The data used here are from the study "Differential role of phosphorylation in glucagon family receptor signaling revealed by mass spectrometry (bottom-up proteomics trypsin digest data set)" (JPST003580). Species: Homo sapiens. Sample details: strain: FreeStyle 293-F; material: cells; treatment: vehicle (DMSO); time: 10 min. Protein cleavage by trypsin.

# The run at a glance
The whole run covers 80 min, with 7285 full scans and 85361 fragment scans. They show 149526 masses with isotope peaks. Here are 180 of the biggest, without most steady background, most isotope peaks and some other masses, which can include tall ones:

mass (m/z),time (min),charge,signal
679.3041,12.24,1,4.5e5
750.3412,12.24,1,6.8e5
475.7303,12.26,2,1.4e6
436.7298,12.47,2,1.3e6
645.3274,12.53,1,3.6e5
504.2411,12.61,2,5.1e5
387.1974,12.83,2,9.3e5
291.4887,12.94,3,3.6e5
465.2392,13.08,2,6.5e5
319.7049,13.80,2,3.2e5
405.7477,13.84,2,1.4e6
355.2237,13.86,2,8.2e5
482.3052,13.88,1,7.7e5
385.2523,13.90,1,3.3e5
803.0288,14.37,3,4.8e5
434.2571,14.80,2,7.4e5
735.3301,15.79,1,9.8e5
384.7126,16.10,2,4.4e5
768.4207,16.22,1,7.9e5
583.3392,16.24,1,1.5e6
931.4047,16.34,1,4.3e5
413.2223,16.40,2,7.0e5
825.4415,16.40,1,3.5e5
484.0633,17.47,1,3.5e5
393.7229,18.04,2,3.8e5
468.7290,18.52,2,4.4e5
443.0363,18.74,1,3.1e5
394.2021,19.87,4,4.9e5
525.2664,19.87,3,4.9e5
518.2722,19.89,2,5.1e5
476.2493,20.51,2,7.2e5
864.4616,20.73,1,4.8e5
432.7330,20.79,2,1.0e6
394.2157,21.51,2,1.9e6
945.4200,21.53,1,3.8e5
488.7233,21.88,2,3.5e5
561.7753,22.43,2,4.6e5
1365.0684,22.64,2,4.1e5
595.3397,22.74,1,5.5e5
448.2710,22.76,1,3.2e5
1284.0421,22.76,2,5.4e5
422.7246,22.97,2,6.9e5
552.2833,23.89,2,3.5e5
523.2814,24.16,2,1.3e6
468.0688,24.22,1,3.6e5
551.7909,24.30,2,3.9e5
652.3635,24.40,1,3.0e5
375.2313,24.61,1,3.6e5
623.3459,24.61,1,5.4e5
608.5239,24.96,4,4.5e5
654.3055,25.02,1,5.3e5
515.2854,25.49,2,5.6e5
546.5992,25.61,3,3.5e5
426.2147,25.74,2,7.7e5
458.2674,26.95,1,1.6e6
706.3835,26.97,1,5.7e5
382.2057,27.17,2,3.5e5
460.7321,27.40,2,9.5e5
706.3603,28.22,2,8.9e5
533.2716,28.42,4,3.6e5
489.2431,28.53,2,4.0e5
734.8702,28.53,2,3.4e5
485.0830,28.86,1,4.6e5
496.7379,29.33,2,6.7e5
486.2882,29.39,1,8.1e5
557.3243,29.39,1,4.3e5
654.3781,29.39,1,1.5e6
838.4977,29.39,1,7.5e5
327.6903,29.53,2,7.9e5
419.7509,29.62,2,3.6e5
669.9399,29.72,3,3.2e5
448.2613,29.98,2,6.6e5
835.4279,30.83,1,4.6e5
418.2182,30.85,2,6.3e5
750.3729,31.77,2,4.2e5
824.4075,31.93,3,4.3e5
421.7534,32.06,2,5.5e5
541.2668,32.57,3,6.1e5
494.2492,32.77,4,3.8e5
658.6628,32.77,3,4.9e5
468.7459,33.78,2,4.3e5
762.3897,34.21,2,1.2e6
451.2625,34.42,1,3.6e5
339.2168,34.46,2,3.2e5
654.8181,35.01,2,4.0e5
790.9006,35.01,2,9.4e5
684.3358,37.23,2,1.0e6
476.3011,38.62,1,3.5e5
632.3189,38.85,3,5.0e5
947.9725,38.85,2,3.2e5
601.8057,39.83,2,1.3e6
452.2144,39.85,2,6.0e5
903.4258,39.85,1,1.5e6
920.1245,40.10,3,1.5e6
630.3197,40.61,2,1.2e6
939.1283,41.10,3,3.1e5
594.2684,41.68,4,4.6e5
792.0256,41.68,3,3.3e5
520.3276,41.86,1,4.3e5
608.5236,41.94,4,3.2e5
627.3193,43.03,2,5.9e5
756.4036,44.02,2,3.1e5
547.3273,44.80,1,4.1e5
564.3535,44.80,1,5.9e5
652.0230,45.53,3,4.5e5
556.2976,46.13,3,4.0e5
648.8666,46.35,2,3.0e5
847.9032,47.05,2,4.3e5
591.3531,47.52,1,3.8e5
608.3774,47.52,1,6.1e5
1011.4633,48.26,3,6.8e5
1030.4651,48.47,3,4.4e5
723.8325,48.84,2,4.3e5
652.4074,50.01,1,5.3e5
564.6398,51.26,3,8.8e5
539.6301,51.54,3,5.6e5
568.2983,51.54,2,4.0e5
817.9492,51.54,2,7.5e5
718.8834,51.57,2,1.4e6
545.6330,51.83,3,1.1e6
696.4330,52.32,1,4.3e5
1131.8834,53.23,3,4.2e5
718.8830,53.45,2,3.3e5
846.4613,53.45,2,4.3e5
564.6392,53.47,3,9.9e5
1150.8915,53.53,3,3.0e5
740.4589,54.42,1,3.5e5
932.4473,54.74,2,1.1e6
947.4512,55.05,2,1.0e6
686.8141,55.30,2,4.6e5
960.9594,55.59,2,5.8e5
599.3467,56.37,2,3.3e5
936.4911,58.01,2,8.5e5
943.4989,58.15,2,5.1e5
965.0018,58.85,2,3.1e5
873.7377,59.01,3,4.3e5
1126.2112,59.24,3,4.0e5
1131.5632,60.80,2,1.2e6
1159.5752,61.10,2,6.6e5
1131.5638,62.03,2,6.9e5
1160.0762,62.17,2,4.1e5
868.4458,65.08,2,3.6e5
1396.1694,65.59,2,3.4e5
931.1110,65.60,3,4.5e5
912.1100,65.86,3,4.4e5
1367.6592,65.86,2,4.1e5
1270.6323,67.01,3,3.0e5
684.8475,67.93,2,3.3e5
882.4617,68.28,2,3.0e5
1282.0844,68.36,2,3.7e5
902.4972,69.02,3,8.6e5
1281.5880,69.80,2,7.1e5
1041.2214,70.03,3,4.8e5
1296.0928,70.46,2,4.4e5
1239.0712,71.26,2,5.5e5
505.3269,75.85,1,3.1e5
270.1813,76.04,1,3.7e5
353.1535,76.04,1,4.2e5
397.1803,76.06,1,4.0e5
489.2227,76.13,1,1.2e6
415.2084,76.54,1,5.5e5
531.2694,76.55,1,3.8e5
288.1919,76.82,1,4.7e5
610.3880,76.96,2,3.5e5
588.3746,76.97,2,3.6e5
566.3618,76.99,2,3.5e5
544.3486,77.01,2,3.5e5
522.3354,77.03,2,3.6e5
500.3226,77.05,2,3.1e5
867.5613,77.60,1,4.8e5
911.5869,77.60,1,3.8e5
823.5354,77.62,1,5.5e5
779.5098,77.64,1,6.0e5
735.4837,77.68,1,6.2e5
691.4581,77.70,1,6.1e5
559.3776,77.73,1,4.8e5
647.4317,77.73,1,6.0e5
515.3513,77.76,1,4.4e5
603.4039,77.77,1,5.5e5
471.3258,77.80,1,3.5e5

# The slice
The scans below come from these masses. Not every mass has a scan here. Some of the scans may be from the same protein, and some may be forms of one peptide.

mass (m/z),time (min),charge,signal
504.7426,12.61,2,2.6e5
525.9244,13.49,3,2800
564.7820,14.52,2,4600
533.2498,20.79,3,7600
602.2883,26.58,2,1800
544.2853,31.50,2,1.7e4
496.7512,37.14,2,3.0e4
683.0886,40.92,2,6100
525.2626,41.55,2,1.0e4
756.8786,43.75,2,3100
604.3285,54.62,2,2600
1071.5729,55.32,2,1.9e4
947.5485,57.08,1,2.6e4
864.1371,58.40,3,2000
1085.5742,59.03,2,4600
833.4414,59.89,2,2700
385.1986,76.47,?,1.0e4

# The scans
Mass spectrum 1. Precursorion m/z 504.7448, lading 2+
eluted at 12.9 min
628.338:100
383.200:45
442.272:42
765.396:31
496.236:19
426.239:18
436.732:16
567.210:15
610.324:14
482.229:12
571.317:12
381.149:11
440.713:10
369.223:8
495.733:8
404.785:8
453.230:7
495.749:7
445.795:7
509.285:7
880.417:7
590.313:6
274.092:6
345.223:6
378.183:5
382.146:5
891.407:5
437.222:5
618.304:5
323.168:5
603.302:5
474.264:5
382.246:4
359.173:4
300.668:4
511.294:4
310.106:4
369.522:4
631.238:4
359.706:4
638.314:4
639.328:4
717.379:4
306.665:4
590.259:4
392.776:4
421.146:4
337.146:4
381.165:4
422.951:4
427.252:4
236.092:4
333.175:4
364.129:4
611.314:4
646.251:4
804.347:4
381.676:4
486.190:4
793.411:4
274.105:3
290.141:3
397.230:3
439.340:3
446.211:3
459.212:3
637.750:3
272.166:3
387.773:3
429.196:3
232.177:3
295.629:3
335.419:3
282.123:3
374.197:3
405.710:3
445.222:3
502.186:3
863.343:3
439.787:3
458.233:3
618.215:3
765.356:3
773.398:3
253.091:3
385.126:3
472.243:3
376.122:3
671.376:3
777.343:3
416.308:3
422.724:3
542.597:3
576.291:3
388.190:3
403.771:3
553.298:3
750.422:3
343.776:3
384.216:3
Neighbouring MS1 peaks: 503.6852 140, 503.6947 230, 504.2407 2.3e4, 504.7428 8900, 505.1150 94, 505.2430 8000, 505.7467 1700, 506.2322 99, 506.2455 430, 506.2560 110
Rank 1: [Carbamidomethyl]-ADHGEPIGR
Confidence in the match: 0.85
Source protein: Heat shock protein HSP 90-beta (HSP90AB1, P08238) (or a close relative)
Annotated peaks:
253.091: int DH
345.223: y3+
374.197: y7-H2O++
381.149: b3+
383.200: y7++
440.713: y8++
442.272: y4+
495.733: p-H2O++
496.236: p-NH3++
553.298: y5-H2O+
567.210: b5+
571.317: y5+
610.324: y6-H2O+
611.314: y6-NH3+
628.338: y6+
646.251: b6-H2O+
765.396: y7+
777.343: b7+
880.417: y8+

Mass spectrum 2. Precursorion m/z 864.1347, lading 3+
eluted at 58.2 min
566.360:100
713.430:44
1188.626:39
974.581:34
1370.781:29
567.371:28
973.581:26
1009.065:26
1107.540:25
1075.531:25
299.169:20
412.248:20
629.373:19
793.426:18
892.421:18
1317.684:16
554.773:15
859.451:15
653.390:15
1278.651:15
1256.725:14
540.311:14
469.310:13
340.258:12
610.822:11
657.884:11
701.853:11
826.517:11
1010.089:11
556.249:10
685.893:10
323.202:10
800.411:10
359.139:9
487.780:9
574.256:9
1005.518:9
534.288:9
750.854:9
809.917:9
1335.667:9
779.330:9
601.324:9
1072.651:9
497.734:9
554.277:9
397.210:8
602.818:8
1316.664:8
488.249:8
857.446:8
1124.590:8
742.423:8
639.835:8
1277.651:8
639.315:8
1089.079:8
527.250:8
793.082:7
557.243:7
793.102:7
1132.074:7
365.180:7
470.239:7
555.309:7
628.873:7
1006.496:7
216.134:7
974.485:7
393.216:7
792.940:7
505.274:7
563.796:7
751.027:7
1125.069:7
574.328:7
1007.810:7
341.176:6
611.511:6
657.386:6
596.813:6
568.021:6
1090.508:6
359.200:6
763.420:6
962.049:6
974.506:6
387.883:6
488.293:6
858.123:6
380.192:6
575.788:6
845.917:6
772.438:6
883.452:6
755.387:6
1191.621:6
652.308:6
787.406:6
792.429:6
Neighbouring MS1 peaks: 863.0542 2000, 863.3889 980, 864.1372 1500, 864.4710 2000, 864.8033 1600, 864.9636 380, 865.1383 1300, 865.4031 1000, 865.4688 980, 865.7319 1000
Rank 1: SKPTC[Carbamidomethyl]PPPELLGGPSVFIFPPKPK
Confidence in the match: 0.99
Annotated peaks:
216.134: b2+
359.139: int PTC[Carbamidomethyl]
397.210: b4-NH3+
469.310: y4+
497.734: b9++
505.274: int FIFP
534.288: int PPPEL
554.277: b10++
556.249: b5-H2O+
557.243: b5-NH3+
566.360: y5+
574.256: b5+
610.822: b11++
628.873: y11++
657.386: y12++
685.893: y13++
713.430: y6+
742.423: y14++
792.429: y22+++
800.411: b16-H2O++
826.517: y7+
858.123: p-H2O+++
973.581: y8+
1009.065: y19++
1072.651: y9+
1089.079: y20++
1090.508: b10-NH3+
1107.540: b10+
1256.725: y11+
1277.651: b12+
1316.664: b13-H2O+
1370.781: y13+

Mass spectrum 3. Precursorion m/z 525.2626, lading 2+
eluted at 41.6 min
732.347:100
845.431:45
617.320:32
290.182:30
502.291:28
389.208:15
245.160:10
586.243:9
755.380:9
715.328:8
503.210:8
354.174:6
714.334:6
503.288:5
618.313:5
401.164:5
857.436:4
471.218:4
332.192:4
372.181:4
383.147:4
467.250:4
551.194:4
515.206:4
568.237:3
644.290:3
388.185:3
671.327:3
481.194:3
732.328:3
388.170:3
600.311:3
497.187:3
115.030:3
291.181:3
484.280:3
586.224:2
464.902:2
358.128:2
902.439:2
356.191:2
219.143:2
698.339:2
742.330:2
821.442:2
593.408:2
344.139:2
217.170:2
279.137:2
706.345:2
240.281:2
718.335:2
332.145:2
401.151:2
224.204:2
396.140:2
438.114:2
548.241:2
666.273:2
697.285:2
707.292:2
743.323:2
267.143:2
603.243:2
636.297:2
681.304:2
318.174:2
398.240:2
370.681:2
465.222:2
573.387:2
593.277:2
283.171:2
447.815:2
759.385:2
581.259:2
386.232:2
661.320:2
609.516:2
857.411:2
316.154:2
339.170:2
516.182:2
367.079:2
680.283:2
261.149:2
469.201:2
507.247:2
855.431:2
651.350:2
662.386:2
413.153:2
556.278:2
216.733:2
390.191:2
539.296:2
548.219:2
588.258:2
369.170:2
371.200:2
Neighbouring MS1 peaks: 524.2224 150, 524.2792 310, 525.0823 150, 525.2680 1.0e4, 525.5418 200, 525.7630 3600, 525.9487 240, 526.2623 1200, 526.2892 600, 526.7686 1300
Rank 1: [Carbamidomethyl]-FLDDLGNAK
Confidence in the match: 0.80
Source protein: BAG family molecular chaperone regulator 2 (BAG2, O95816), if the peptide is right
Annotated peaks:
290.182: a2+
318.174: b2+
332.192: y3+
356.191: int LGNA
371.200: y4-H2O+
372.181: y4-NH3+
389.208: y4+
401.164: int DDLG
502.291: y5+
548.241: b4+
617.320: y6+
661.320: b5+
714.334: y7-H2O+
715.328: y7-NH3+
718.335: b6+
732.347: y7+
845.431: y8+

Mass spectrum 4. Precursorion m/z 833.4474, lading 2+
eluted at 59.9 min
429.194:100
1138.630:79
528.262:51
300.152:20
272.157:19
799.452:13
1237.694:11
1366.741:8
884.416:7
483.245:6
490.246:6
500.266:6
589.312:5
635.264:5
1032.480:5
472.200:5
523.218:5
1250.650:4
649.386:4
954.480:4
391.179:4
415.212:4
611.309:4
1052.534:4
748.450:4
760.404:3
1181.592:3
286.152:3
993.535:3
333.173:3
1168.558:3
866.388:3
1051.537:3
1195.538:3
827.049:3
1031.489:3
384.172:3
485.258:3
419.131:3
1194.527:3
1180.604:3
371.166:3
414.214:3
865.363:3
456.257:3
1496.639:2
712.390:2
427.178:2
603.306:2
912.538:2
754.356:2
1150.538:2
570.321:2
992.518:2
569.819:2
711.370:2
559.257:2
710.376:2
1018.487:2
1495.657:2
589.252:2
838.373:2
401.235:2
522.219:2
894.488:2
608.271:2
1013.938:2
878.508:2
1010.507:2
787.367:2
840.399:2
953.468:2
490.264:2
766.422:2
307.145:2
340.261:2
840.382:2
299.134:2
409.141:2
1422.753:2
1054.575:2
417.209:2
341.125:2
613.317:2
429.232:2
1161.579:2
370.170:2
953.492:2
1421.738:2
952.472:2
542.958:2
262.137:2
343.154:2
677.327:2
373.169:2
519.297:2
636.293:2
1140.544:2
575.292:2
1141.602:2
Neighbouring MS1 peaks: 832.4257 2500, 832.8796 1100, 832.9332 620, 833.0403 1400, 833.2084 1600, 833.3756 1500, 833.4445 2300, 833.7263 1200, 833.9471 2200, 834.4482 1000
Rank 1: [Carbamidomethyl]-IEEVPELPLVVEDK
Confidence in the match: 0.75
Source protein: Large ribosomal subunit protein uL4 (RPL4, P36578), if the peptide is right
Annotated peaks:
262.137: y2+
272.157: a2+
300.152: b2+
373.169: y3-H2O+
391.179: y3+
429.194: b3+
490.246: y4+
500.266: a4+
528.262: b4+
569.819: y10++
570.321: y10++ M+1
589.312: y5+
649.386: int PELPLV
754.356: b6+
799.452: y7+
912.538: y8+
1138.630: y10+
1237.694: y11+
1366.741: y12+

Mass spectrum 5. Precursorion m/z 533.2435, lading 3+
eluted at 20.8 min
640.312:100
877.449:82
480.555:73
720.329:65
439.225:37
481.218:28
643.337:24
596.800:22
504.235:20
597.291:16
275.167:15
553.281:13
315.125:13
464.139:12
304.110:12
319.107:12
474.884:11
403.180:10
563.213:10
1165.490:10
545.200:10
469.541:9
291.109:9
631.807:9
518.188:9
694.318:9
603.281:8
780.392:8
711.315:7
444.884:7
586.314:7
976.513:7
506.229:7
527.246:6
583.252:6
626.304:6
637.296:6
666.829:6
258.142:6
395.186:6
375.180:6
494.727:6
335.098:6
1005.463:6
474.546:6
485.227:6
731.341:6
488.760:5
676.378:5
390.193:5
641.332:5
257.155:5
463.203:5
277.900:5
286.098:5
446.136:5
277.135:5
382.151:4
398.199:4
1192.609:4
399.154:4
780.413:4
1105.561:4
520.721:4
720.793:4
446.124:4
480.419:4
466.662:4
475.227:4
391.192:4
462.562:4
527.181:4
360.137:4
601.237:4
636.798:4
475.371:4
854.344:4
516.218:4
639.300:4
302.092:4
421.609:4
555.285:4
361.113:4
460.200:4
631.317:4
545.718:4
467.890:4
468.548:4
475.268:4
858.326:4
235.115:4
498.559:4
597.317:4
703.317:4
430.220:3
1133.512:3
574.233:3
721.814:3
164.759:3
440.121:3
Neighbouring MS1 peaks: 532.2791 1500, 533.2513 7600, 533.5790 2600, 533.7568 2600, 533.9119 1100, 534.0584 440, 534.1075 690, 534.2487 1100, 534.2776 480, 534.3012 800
Rank 1: SAC[Carbamidomethyl]SSEVPHGPVDQK
Confidence in the match: 0.99
Source protein: BAG family molecular chaperone regulator 2 (BAG2, O95816)
Annotated peaks:
235.115: int PH
258.142: y2-NH3+
275.167: y2+
291.109: a3+
304.110: int SSE
319.107: b3+
335.098: int C[Carbamidomethyl]SS
390.193: y3+
403.180: int SSEV
430.220: y8-H2O++
439.225: y8++
464.139: int C[Carbamidomethyl]SSE
480.555: y13+++
488.760: y9++
504.235: y14+++
527.246: p-H2O+++
553.281: y10++
586.314: y5+
596.800: y11++
603.281: int PHGPVD
626.304: y6-NH3+
631.317: y12-H2O++
631.807: y12-NH3++
640.312: y12++
643.337: y6+
711.315: y13-H2O++
720.329: y13++
780.392: y7+
877.449: y8+
976.513: y9+
1105.561: y10+
1192.609: y11+

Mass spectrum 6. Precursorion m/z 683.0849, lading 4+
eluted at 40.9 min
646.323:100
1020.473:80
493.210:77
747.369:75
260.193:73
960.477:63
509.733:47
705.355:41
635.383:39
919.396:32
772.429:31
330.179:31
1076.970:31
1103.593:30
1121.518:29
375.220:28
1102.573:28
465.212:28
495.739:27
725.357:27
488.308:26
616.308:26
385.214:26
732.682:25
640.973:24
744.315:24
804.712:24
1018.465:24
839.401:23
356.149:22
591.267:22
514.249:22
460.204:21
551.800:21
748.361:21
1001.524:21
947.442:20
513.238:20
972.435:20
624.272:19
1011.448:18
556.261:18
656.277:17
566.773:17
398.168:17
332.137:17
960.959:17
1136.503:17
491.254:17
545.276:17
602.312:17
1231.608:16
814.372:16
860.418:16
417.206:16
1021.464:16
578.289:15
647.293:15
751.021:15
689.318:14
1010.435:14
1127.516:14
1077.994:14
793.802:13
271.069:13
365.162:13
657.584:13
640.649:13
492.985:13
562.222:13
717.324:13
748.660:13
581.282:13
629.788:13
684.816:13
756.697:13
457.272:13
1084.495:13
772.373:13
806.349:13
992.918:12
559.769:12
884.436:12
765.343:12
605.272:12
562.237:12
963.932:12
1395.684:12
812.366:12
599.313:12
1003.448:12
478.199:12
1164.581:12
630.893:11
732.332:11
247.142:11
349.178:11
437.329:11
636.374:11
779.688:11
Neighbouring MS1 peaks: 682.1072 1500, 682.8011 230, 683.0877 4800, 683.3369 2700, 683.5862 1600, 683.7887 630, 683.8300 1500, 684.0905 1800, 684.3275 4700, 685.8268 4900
Rank 1: [Carbamidomethyl]-LVSGMQHPGSAGGVYETTQHFIDIK
Confidence in the match: 0.35
Source protein: Protein ERGIC-53 (LMAN1, P49257), if the peptide is right
Annotated peaks:
260.193: y2+
375.220: y3+
488.308: y4+
513.238: int HFID
545.276: b5+
551.800: y9++
581.282: b12-H2O++
616.308: y10++
635.383: y5+
640.649: y18+++
689.318: y11-NH3++
747.369: y12++
772.429: y6+
814.372: b16++
947.442: b9-NH3+
960.477: y18++
1001.524: y8+
1020.473: y19-NH3++
1084.495: y20-NH3++
1102.573: y9+
1121.518: b21++
1231.608: y10+

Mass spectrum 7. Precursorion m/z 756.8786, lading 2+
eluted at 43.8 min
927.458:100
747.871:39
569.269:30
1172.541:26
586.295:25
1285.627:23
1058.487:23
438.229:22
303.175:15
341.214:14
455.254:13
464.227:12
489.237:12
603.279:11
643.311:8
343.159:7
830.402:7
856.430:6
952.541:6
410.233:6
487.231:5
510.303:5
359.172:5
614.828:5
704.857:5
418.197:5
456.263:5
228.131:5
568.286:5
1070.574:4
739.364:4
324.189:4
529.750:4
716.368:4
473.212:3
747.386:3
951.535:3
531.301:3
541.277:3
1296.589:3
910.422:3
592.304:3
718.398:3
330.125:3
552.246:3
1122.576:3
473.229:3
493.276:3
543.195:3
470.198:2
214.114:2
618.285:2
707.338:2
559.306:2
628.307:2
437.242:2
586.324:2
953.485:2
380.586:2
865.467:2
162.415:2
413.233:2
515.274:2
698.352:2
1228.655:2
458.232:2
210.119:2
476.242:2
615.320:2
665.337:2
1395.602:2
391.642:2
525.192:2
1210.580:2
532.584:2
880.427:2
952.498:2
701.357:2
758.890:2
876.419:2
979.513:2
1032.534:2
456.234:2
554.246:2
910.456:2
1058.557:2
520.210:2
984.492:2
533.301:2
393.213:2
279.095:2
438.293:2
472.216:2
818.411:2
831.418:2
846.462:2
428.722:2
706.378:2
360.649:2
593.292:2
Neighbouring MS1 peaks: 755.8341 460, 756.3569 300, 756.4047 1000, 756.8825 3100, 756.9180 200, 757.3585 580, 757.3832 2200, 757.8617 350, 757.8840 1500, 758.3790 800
Rank 1: not identified

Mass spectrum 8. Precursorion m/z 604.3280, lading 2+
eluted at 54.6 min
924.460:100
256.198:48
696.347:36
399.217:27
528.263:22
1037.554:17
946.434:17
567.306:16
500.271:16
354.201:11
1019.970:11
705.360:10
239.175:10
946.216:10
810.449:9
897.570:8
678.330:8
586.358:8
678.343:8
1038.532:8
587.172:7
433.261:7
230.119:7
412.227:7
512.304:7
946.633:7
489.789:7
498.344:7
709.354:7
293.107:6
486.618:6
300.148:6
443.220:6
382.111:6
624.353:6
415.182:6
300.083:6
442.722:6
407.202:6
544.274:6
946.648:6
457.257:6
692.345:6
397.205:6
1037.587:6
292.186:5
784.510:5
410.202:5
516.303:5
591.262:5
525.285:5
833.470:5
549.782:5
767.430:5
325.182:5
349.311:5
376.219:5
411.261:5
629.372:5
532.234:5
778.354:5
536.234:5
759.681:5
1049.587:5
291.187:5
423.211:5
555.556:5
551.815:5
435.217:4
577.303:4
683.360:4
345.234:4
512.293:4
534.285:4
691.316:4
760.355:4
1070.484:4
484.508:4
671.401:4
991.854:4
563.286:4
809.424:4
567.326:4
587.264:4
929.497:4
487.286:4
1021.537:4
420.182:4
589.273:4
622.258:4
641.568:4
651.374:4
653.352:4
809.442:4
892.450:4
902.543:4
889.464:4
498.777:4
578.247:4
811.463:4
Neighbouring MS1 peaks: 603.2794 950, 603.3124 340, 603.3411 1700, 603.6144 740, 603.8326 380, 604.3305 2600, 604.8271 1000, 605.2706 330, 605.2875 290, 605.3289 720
Rank 1: [Carbamidomethyl]-LLDIEGLYSK
Confidence in the match: 0.90
Source protein: Nuclear pore complex protein Nup205 (NUP205, Q92621)
Annotated peaks:
256.198: a2+
397.205: y3+
399.217: b3+
415.182: int DIEG
512.304: b4+
567.306: y5+
678.343: y6-H2O+
696.347: y6+
809.442: y7+
811.463: b7+
924.460: y8+
1037.554: y9+

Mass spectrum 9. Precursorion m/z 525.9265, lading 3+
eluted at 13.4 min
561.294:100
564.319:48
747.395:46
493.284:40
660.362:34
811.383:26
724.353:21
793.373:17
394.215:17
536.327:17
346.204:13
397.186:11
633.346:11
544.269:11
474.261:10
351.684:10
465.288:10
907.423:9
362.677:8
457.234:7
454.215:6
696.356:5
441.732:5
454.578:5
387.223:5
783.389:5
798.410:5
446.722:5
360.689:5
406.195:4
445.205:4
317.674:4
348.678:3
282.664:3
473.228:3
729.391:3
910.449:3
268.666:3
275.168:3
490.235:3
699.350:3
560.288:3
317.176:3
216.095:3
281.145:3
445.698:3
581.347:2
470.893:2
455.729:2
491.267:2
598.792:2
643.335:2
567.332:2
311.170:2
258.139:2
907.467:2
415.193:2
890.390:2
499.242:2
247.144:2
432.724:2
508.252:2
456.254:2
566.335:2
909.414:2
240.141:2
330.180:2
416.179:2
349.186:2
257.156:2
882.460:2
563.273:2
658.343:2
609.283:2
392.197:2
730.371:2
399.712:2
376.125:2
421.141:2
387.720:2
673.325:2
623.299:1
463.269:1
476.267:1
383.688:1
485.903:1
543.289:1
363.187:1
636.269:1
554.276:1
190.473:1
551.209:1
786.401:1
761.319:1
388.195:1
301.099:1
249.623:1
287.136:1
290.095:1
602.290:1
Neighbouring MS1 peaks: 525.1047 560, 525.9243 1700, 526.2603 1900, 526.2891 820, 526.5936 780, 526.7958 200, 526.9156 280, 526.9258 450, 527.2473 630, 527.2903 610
Rank 1: [Carbamidomethyl]-MRPGVAC[Carbamidomethyl]SVSQAQK
Confidence in the match: 0.50
Next best: M[Carbamidomethyl]RPGVAC[Carbamidomethyl]SVSQAQK, probability 0.10
The doubt is over which residue is modified.
Source protein: Large ribosomal subunit protein uL6 (RPL9, P32969), if the peptide is right
Annotated peaks under the best match:
216.095: int SQ
258.139: y2-NH3+
275.168: y2+
281.145: y5++
317.176: a2+
346.204: y3+
415.193: b7++
445.205: y8-H2O++
445.698: y8-NH3++
454.215: y8++
456.254: y4-H2O+
457.234: y4-NH3+
474.261: y4+
499.242: b4+
543.289: y5-H2O+
544.269: y5-NH3+
561.294: y5+
643.335: y6-NH3+
660.362: y6+
729.391: y7-H2O+
730.371: y7-NH3+
747.395: y7+
890.390: y8-NH3+
907.423: y8+

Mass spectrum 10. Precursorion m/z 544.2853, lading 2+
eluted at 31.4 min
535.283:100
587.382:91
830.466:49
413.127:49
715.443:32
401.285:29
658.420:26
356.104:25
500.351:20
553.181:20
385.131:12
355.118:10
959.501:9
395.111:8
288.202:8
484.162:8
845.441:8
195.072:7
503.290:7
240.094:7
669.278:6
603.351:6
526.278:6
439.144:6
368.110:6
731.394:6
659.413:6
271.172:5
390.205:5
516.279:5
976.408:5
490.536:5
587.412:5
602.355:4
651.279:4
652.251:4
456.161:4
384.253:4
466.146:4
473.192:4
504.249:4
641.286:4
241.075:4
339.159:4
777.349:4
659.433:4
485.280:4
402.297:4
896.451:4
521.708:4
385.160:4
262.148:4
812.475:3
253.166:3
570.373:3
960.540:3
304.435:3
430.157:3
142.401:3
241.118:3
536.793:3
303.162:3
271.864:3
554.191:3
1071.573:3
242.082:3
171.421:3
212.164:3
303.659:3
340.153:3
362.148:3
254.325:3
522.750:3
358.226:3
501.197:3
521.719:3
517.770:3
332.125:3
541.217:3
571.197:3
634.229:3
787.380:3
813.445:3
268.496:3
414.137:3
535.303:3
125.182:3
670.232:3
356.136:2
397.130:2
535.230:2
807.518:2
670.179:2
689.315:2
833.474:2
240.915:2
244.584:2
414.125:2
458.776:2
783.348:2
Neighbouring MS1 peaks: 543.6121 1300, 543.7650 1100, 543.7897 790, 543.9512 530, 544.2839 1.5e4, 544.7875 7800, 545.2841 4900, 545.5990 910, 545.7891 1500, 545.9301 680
Rank 1: ELNEVLQSR
Confidence in the match: 0.99
Source protein: Midasin (MDN1, Q9NU22)
Annotated peaks:
262.148: y2+
339.159: b3-H2O+
390.205: y3+
485.280: y4-H2O+
503.290: y4+
535.283: p-H2O++
602.355: y5+
731.394: y6+
845.441: y7+

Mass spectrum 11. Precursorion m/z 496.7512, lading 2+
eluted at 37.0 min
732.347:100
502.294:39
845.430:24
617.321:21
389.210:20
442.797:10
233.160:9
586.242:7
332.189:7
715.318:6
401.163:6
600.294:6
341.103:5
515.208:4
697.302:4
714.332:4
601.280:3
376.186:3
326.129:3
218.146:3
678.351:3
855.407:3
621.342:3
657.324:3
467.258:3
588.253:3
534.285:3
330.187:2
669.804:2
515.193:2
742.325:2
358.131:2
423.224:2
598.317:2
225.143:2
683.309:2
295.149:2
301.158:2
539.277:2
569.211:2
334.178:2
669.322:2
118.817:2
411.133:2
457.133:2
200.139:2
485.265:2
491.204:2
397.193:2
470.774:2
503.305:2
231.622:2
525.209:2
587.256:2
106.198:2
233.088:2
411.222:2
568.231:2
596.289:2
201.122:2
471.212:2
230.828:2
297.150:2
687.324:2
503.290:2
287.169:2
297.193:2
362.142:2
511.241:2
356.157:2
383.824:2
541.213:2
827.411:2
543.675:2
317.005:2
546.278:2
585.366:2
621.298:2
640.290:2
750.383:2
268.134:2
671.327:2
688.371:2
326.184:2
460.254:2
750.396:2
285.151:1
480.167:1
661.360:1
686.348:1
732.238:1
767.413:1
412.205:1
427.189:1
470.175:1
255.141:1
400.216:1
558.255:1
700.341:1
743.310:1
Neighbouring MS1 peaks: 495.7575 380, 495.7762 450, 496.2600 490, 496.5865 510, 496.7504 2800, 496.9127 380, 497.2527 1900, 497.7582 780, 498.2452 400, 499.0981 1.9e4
Rank 1: FLDDLGNAK
Confidence in the match: 0.99
Source protein: BAG family molecular chaperone regulator 2 (BAG2, O95816)
Annotated peaks:
200.139: y2-H2O+
201.122: y2-NH3+
218.146: y2+
233.160: a2+
285.151: int LGN
332.189: y3+
376.186: b3+
389.210: y4+
401.163: int DDLG
423.224: y8++
485.265: y5-NH3+
491.204: b4+
502.294: y5+
600.294: y6-NH3+
617.321: y6+
714.332: y7-H2O+
715.318: y7-NH3+
732.347: y7+
827.411: y8-H2O+
845.430: y8+

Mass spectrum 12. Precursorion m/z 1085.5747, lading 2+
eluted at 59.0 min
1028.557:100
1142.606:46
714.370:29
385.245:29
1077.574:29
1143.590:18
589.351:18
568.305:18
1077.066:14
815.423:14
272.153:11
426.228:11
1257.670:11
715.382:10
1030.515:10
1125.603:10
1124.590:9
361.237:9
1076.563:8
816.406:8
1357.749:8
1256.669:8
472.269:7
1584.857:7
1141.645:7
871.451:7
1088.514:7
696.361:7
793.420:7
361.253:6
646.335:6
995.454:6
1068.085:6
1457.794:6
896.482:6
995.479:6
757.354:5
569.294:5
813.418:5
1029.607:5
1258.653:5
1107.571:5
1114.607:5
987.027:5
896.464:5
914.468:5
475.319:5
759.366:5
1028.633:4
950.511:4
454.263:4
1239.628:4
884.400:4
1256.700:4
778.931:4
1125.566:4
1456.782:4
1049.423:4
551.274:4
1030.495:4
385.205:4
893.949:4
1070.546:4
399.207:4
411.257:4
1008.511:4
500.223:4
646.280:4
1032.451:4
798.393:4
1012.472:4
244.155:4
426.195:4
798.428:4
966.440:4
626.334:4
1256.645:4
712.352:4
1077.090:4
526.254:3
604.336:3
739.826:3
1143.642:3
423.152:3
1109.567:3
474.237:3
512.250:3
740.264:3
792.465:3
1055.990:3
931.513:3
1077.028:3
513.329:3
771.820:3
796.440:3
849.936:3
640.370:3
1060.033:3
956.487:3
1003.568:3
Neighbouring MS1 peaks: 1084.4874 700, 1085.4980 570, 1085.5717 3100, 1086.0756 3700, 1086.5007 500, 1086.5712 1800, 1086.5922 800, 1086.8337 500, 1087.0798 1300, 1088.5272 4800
Rank 1: [Carbamidomethyl]-TILSNQTVDIPENVDITLK
Confidence in the match: 0.75
Source protein: Large ribosomal subunit protein uL6 (RPL9, P32969), if the peptide is right
Annotated peaks:
385.245: b3+
454.263: b4-H2O+
472.269: b4+
568.305: b5-H2O+
569.294: b5-NH3+
589.351: y5+
696.361: b6-H2O+
714.370: b6+
798.393: b7-NH3+
815.423: b7+
849.936: y15++
896.482: b8-H2O+
914.468: y8-NH3+
931.513: y8+
1028.557: y9+
1076.563: p-H2O++
1077.066: p-NH3++
1077.574: p-NH3++ M+1
1114.607: a10+
1124.590: b10-H2O+
1125.566: b10-NH3+
1125.603: b10-H2O+ M+1
1141.645: y10+
1142.606: b10+
1239.628: y11-NH3+
1256.669: y11+
1257.670: y11+ M+1
1456.782: y13+
1457.794: y13+ M+1
1584.857: y14+

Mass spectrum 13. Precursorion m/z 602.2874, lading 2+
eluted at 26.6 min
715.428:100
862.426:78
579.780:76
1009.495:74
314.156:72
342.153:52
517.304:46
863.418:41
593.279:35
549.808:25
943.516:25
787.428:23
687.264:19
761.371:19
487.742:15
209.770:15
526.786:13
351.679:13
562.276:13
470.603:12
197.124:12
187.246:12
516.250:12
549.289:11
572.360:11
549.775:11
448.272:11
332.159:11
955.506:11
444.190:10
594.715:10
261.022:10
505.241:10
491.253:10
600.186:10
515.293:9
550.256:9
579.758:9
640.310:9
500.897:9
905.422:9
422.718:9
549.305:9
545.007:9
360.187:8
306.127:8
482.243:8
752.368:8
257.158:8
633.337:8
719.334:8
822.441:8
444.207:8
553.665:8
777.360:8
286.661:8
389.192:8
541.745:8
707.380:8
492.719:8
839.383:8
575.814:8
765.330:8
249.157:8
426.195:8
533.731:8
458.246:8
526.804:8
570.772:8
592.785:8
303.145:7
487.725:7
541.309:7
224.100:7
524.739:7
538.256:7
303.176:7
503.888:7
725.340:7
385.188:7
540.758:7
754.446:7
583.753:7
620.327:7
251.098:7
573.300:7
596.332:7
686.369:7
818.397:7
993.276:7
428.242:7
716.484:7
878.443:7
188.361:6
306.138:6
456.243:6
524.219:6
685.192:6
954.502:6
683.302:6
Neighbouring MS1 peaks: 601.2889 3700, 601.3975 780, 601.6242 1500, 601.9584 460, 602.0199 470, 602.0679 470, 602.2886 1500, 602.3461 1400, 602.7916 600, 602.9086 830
Rank 1: H[Carbamidomethyl]FTEDIQTR
Confidence in the match: 0.80
Next best: [Carbamidomethyl]-HFTEDIQTR, probability 0.10
The doubt is over which residue is modified.
Source protein: SRSF protein kinase 1 (SRPK1, Q96SB4) (or a close relative)
Annotated peaks under the best match:
314.156: a2+
342.153: b2+
422.718: y7-H2O++
505.241: y8++
517.304: y4+
593.279: p-H2O++
687.264: b5+
761.371: y6+
862.426: y7+
1009.495: y8+

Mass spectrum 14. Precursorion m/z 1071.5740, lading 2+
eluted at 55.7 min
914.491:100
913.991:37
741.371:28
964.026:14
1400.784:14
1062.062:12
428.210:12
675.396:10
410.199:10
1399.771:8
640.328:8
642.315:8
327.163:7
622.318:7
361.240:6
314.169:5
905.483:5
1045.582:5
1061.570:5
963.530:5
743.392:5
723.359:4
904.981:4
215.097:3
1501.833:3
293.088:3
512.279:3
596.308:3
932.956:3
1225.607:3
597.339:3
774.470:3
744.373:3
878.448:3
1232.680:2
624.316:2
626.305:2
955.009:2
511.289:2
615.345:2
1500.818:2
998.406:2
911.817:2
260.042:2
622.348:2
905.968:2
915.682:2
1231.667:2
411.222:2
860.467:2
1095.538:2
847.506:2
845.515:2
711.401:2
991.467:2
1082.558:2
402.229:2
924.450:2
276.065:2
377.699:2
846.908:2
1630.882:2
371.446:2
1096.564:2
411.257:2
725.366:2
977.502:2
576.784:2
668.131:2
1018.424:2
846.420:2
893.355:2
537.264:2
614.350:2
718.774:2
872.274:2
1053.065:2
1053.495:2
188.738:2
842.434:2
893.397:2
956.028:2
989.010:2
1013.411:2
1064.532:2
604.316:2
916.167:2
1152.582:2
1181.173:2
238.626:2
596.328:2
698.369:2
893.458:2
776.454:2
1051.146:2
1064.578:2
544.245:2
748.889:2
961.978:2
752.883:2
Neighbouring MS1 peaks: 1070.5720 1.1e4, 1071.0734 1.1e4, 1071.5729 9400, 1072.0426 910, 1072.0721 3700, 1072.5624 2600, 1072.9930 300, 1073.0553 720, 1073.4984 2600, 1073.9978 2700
Rank 1: AVELTQTPASVEAAVGGTVTIK
Confidence in the match: 0.90
Annotated peaks:
361.240: y3+
675.396: y7+
725.366: b7-H2O+
743.392: b7+
774.470: y8+
845.515: y9+
893.458: b9-H2O+
1045.582: y11+
1231.667: y13+
1232.680: y13+ M+1
1399.771: y15+
1400.784: y15+ M+1
1500.818: y16+
1501.833: y16+ M+1

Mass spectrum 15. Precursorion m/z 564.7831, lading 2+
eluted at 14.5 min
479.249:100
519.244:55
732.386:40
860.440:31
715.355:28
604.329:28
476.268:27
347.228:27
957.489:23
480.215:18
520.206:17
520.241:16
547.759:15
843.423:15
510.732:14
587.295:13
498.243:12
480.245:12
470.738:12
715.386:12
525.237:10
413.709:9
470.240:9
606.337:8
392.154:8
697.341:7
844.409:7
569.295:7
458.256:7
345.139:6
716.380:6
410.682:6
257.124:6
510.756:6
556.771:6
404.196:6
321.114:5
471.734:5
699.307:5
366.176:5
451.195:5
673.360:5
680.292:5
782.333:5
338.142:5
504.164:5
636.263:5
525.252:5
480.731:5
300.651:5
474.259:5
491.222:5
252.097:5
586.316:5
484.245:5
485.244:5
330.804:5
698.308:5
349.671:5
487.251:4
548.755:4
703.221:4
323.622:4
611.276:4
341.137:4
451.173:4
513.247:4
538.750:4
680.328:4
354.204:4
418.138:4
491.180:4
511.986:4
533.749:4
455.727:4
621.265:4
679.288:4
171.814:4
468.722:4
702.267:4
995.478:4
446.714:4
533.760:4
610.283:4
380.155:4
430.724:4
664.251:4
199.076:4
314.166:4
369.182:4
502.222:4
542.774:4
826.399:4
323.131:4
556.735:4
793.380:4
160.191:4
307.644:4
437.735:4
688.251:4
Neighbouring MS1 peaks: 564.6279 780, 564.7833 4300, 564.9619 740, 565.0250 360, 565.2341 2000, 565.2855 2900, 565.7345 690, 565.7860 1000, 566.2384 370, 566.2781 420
Rank 1: [Carbamidomethyl]-NPQQQESLK
Confidence in the match: 0.90
Source protein: BAG family molecular chaperone regulator 2 (BAG2, O95816)
Annotated peaks:
252.097: b2-NH3+
257.124: int QQ
345.139: int QES
347.228: y3+
369.182: a3+
380.155: b3-NH3+
430.724: y7++
458.256: y4-H2O+
470.240: y8-H2O++
470.738: y8-NH3++
476.268: y4+
479.249: y8++
525.237: b4+
586.316: y5-H2O+
587.295: y5-NH3+
604.329: y5+
611.276: int PQQQE
636.263: b5-NH3+
698.308: int PQQQES
715.355: y6-NH3+
732.386: y6+
782.333: b6+
843.423: y7-NH3+
860.440: y7+
957.489: y8+

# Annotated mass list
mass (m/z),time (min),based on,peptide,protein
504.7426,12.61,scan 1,[Carbamidomethyl]-ADHGEPIGR,HSP90AB1 (or a close relative)
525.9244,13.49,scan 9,[Carbamidomethyl]-MRPGVAC[Carbamidomethyl]SVSQAQK (uncertain),"RPL9, if the peptide is right"
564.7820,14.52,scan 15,[Carbamidomethyl]-NPQQQESLK,BAG2
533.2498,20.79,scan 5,SAC[Carbamidomethyl]SSEVPHGPVDQK,BAG2
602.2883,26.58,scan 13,H[Carbamidomethyl]FTEDIQTR (site uncertain),SRPK1 (or a close relative)
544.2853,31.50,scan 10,ELNEVLQSR,MDN1
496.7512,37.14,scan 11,FLDDLGNAK,BAG2
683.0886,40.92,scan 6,[Carbamidomethyl]-LVSGMQHPGSAGGVYETTQHFIDIK (only a guess),"LMAN1, if the peptide is right"
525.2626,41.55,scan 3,[Carbamidomethyl]-FLDDLGNAK (uncertain),"BAG2, if the peptide is right"
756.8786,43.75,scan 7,no label,-
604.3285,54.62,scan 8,[Carbamidomethyl]-LLDIEGLYSK,NUP205
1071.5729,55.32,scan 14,AVELTQTPASVEAAVGGTVTIK,-
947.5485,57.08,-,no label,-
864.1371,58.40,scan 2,SKPTC[Carbamidomethyl]PPPELLGGPSVFIFPPKPK,-
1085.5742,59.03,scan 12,[Carbamidomethyl]-TILSNQTVDIPENVDITLK (uncertain),"RPL9, if the peptide is right"
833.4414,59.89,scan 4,[Carbamidomethyl]-IEEVPELPLVVEDK (uncertain),"RPL4, if the peptide is right"
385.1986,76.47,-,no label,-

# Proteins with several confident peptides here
- Scans 5, 11 and 15: 3 peptides of BAG family molecular chaperone regulator 2 (BAG2, O95816). These scans cover residues 103-111, 124-132 and 140-154 of its 211 residues. Scan 3 may belong here too.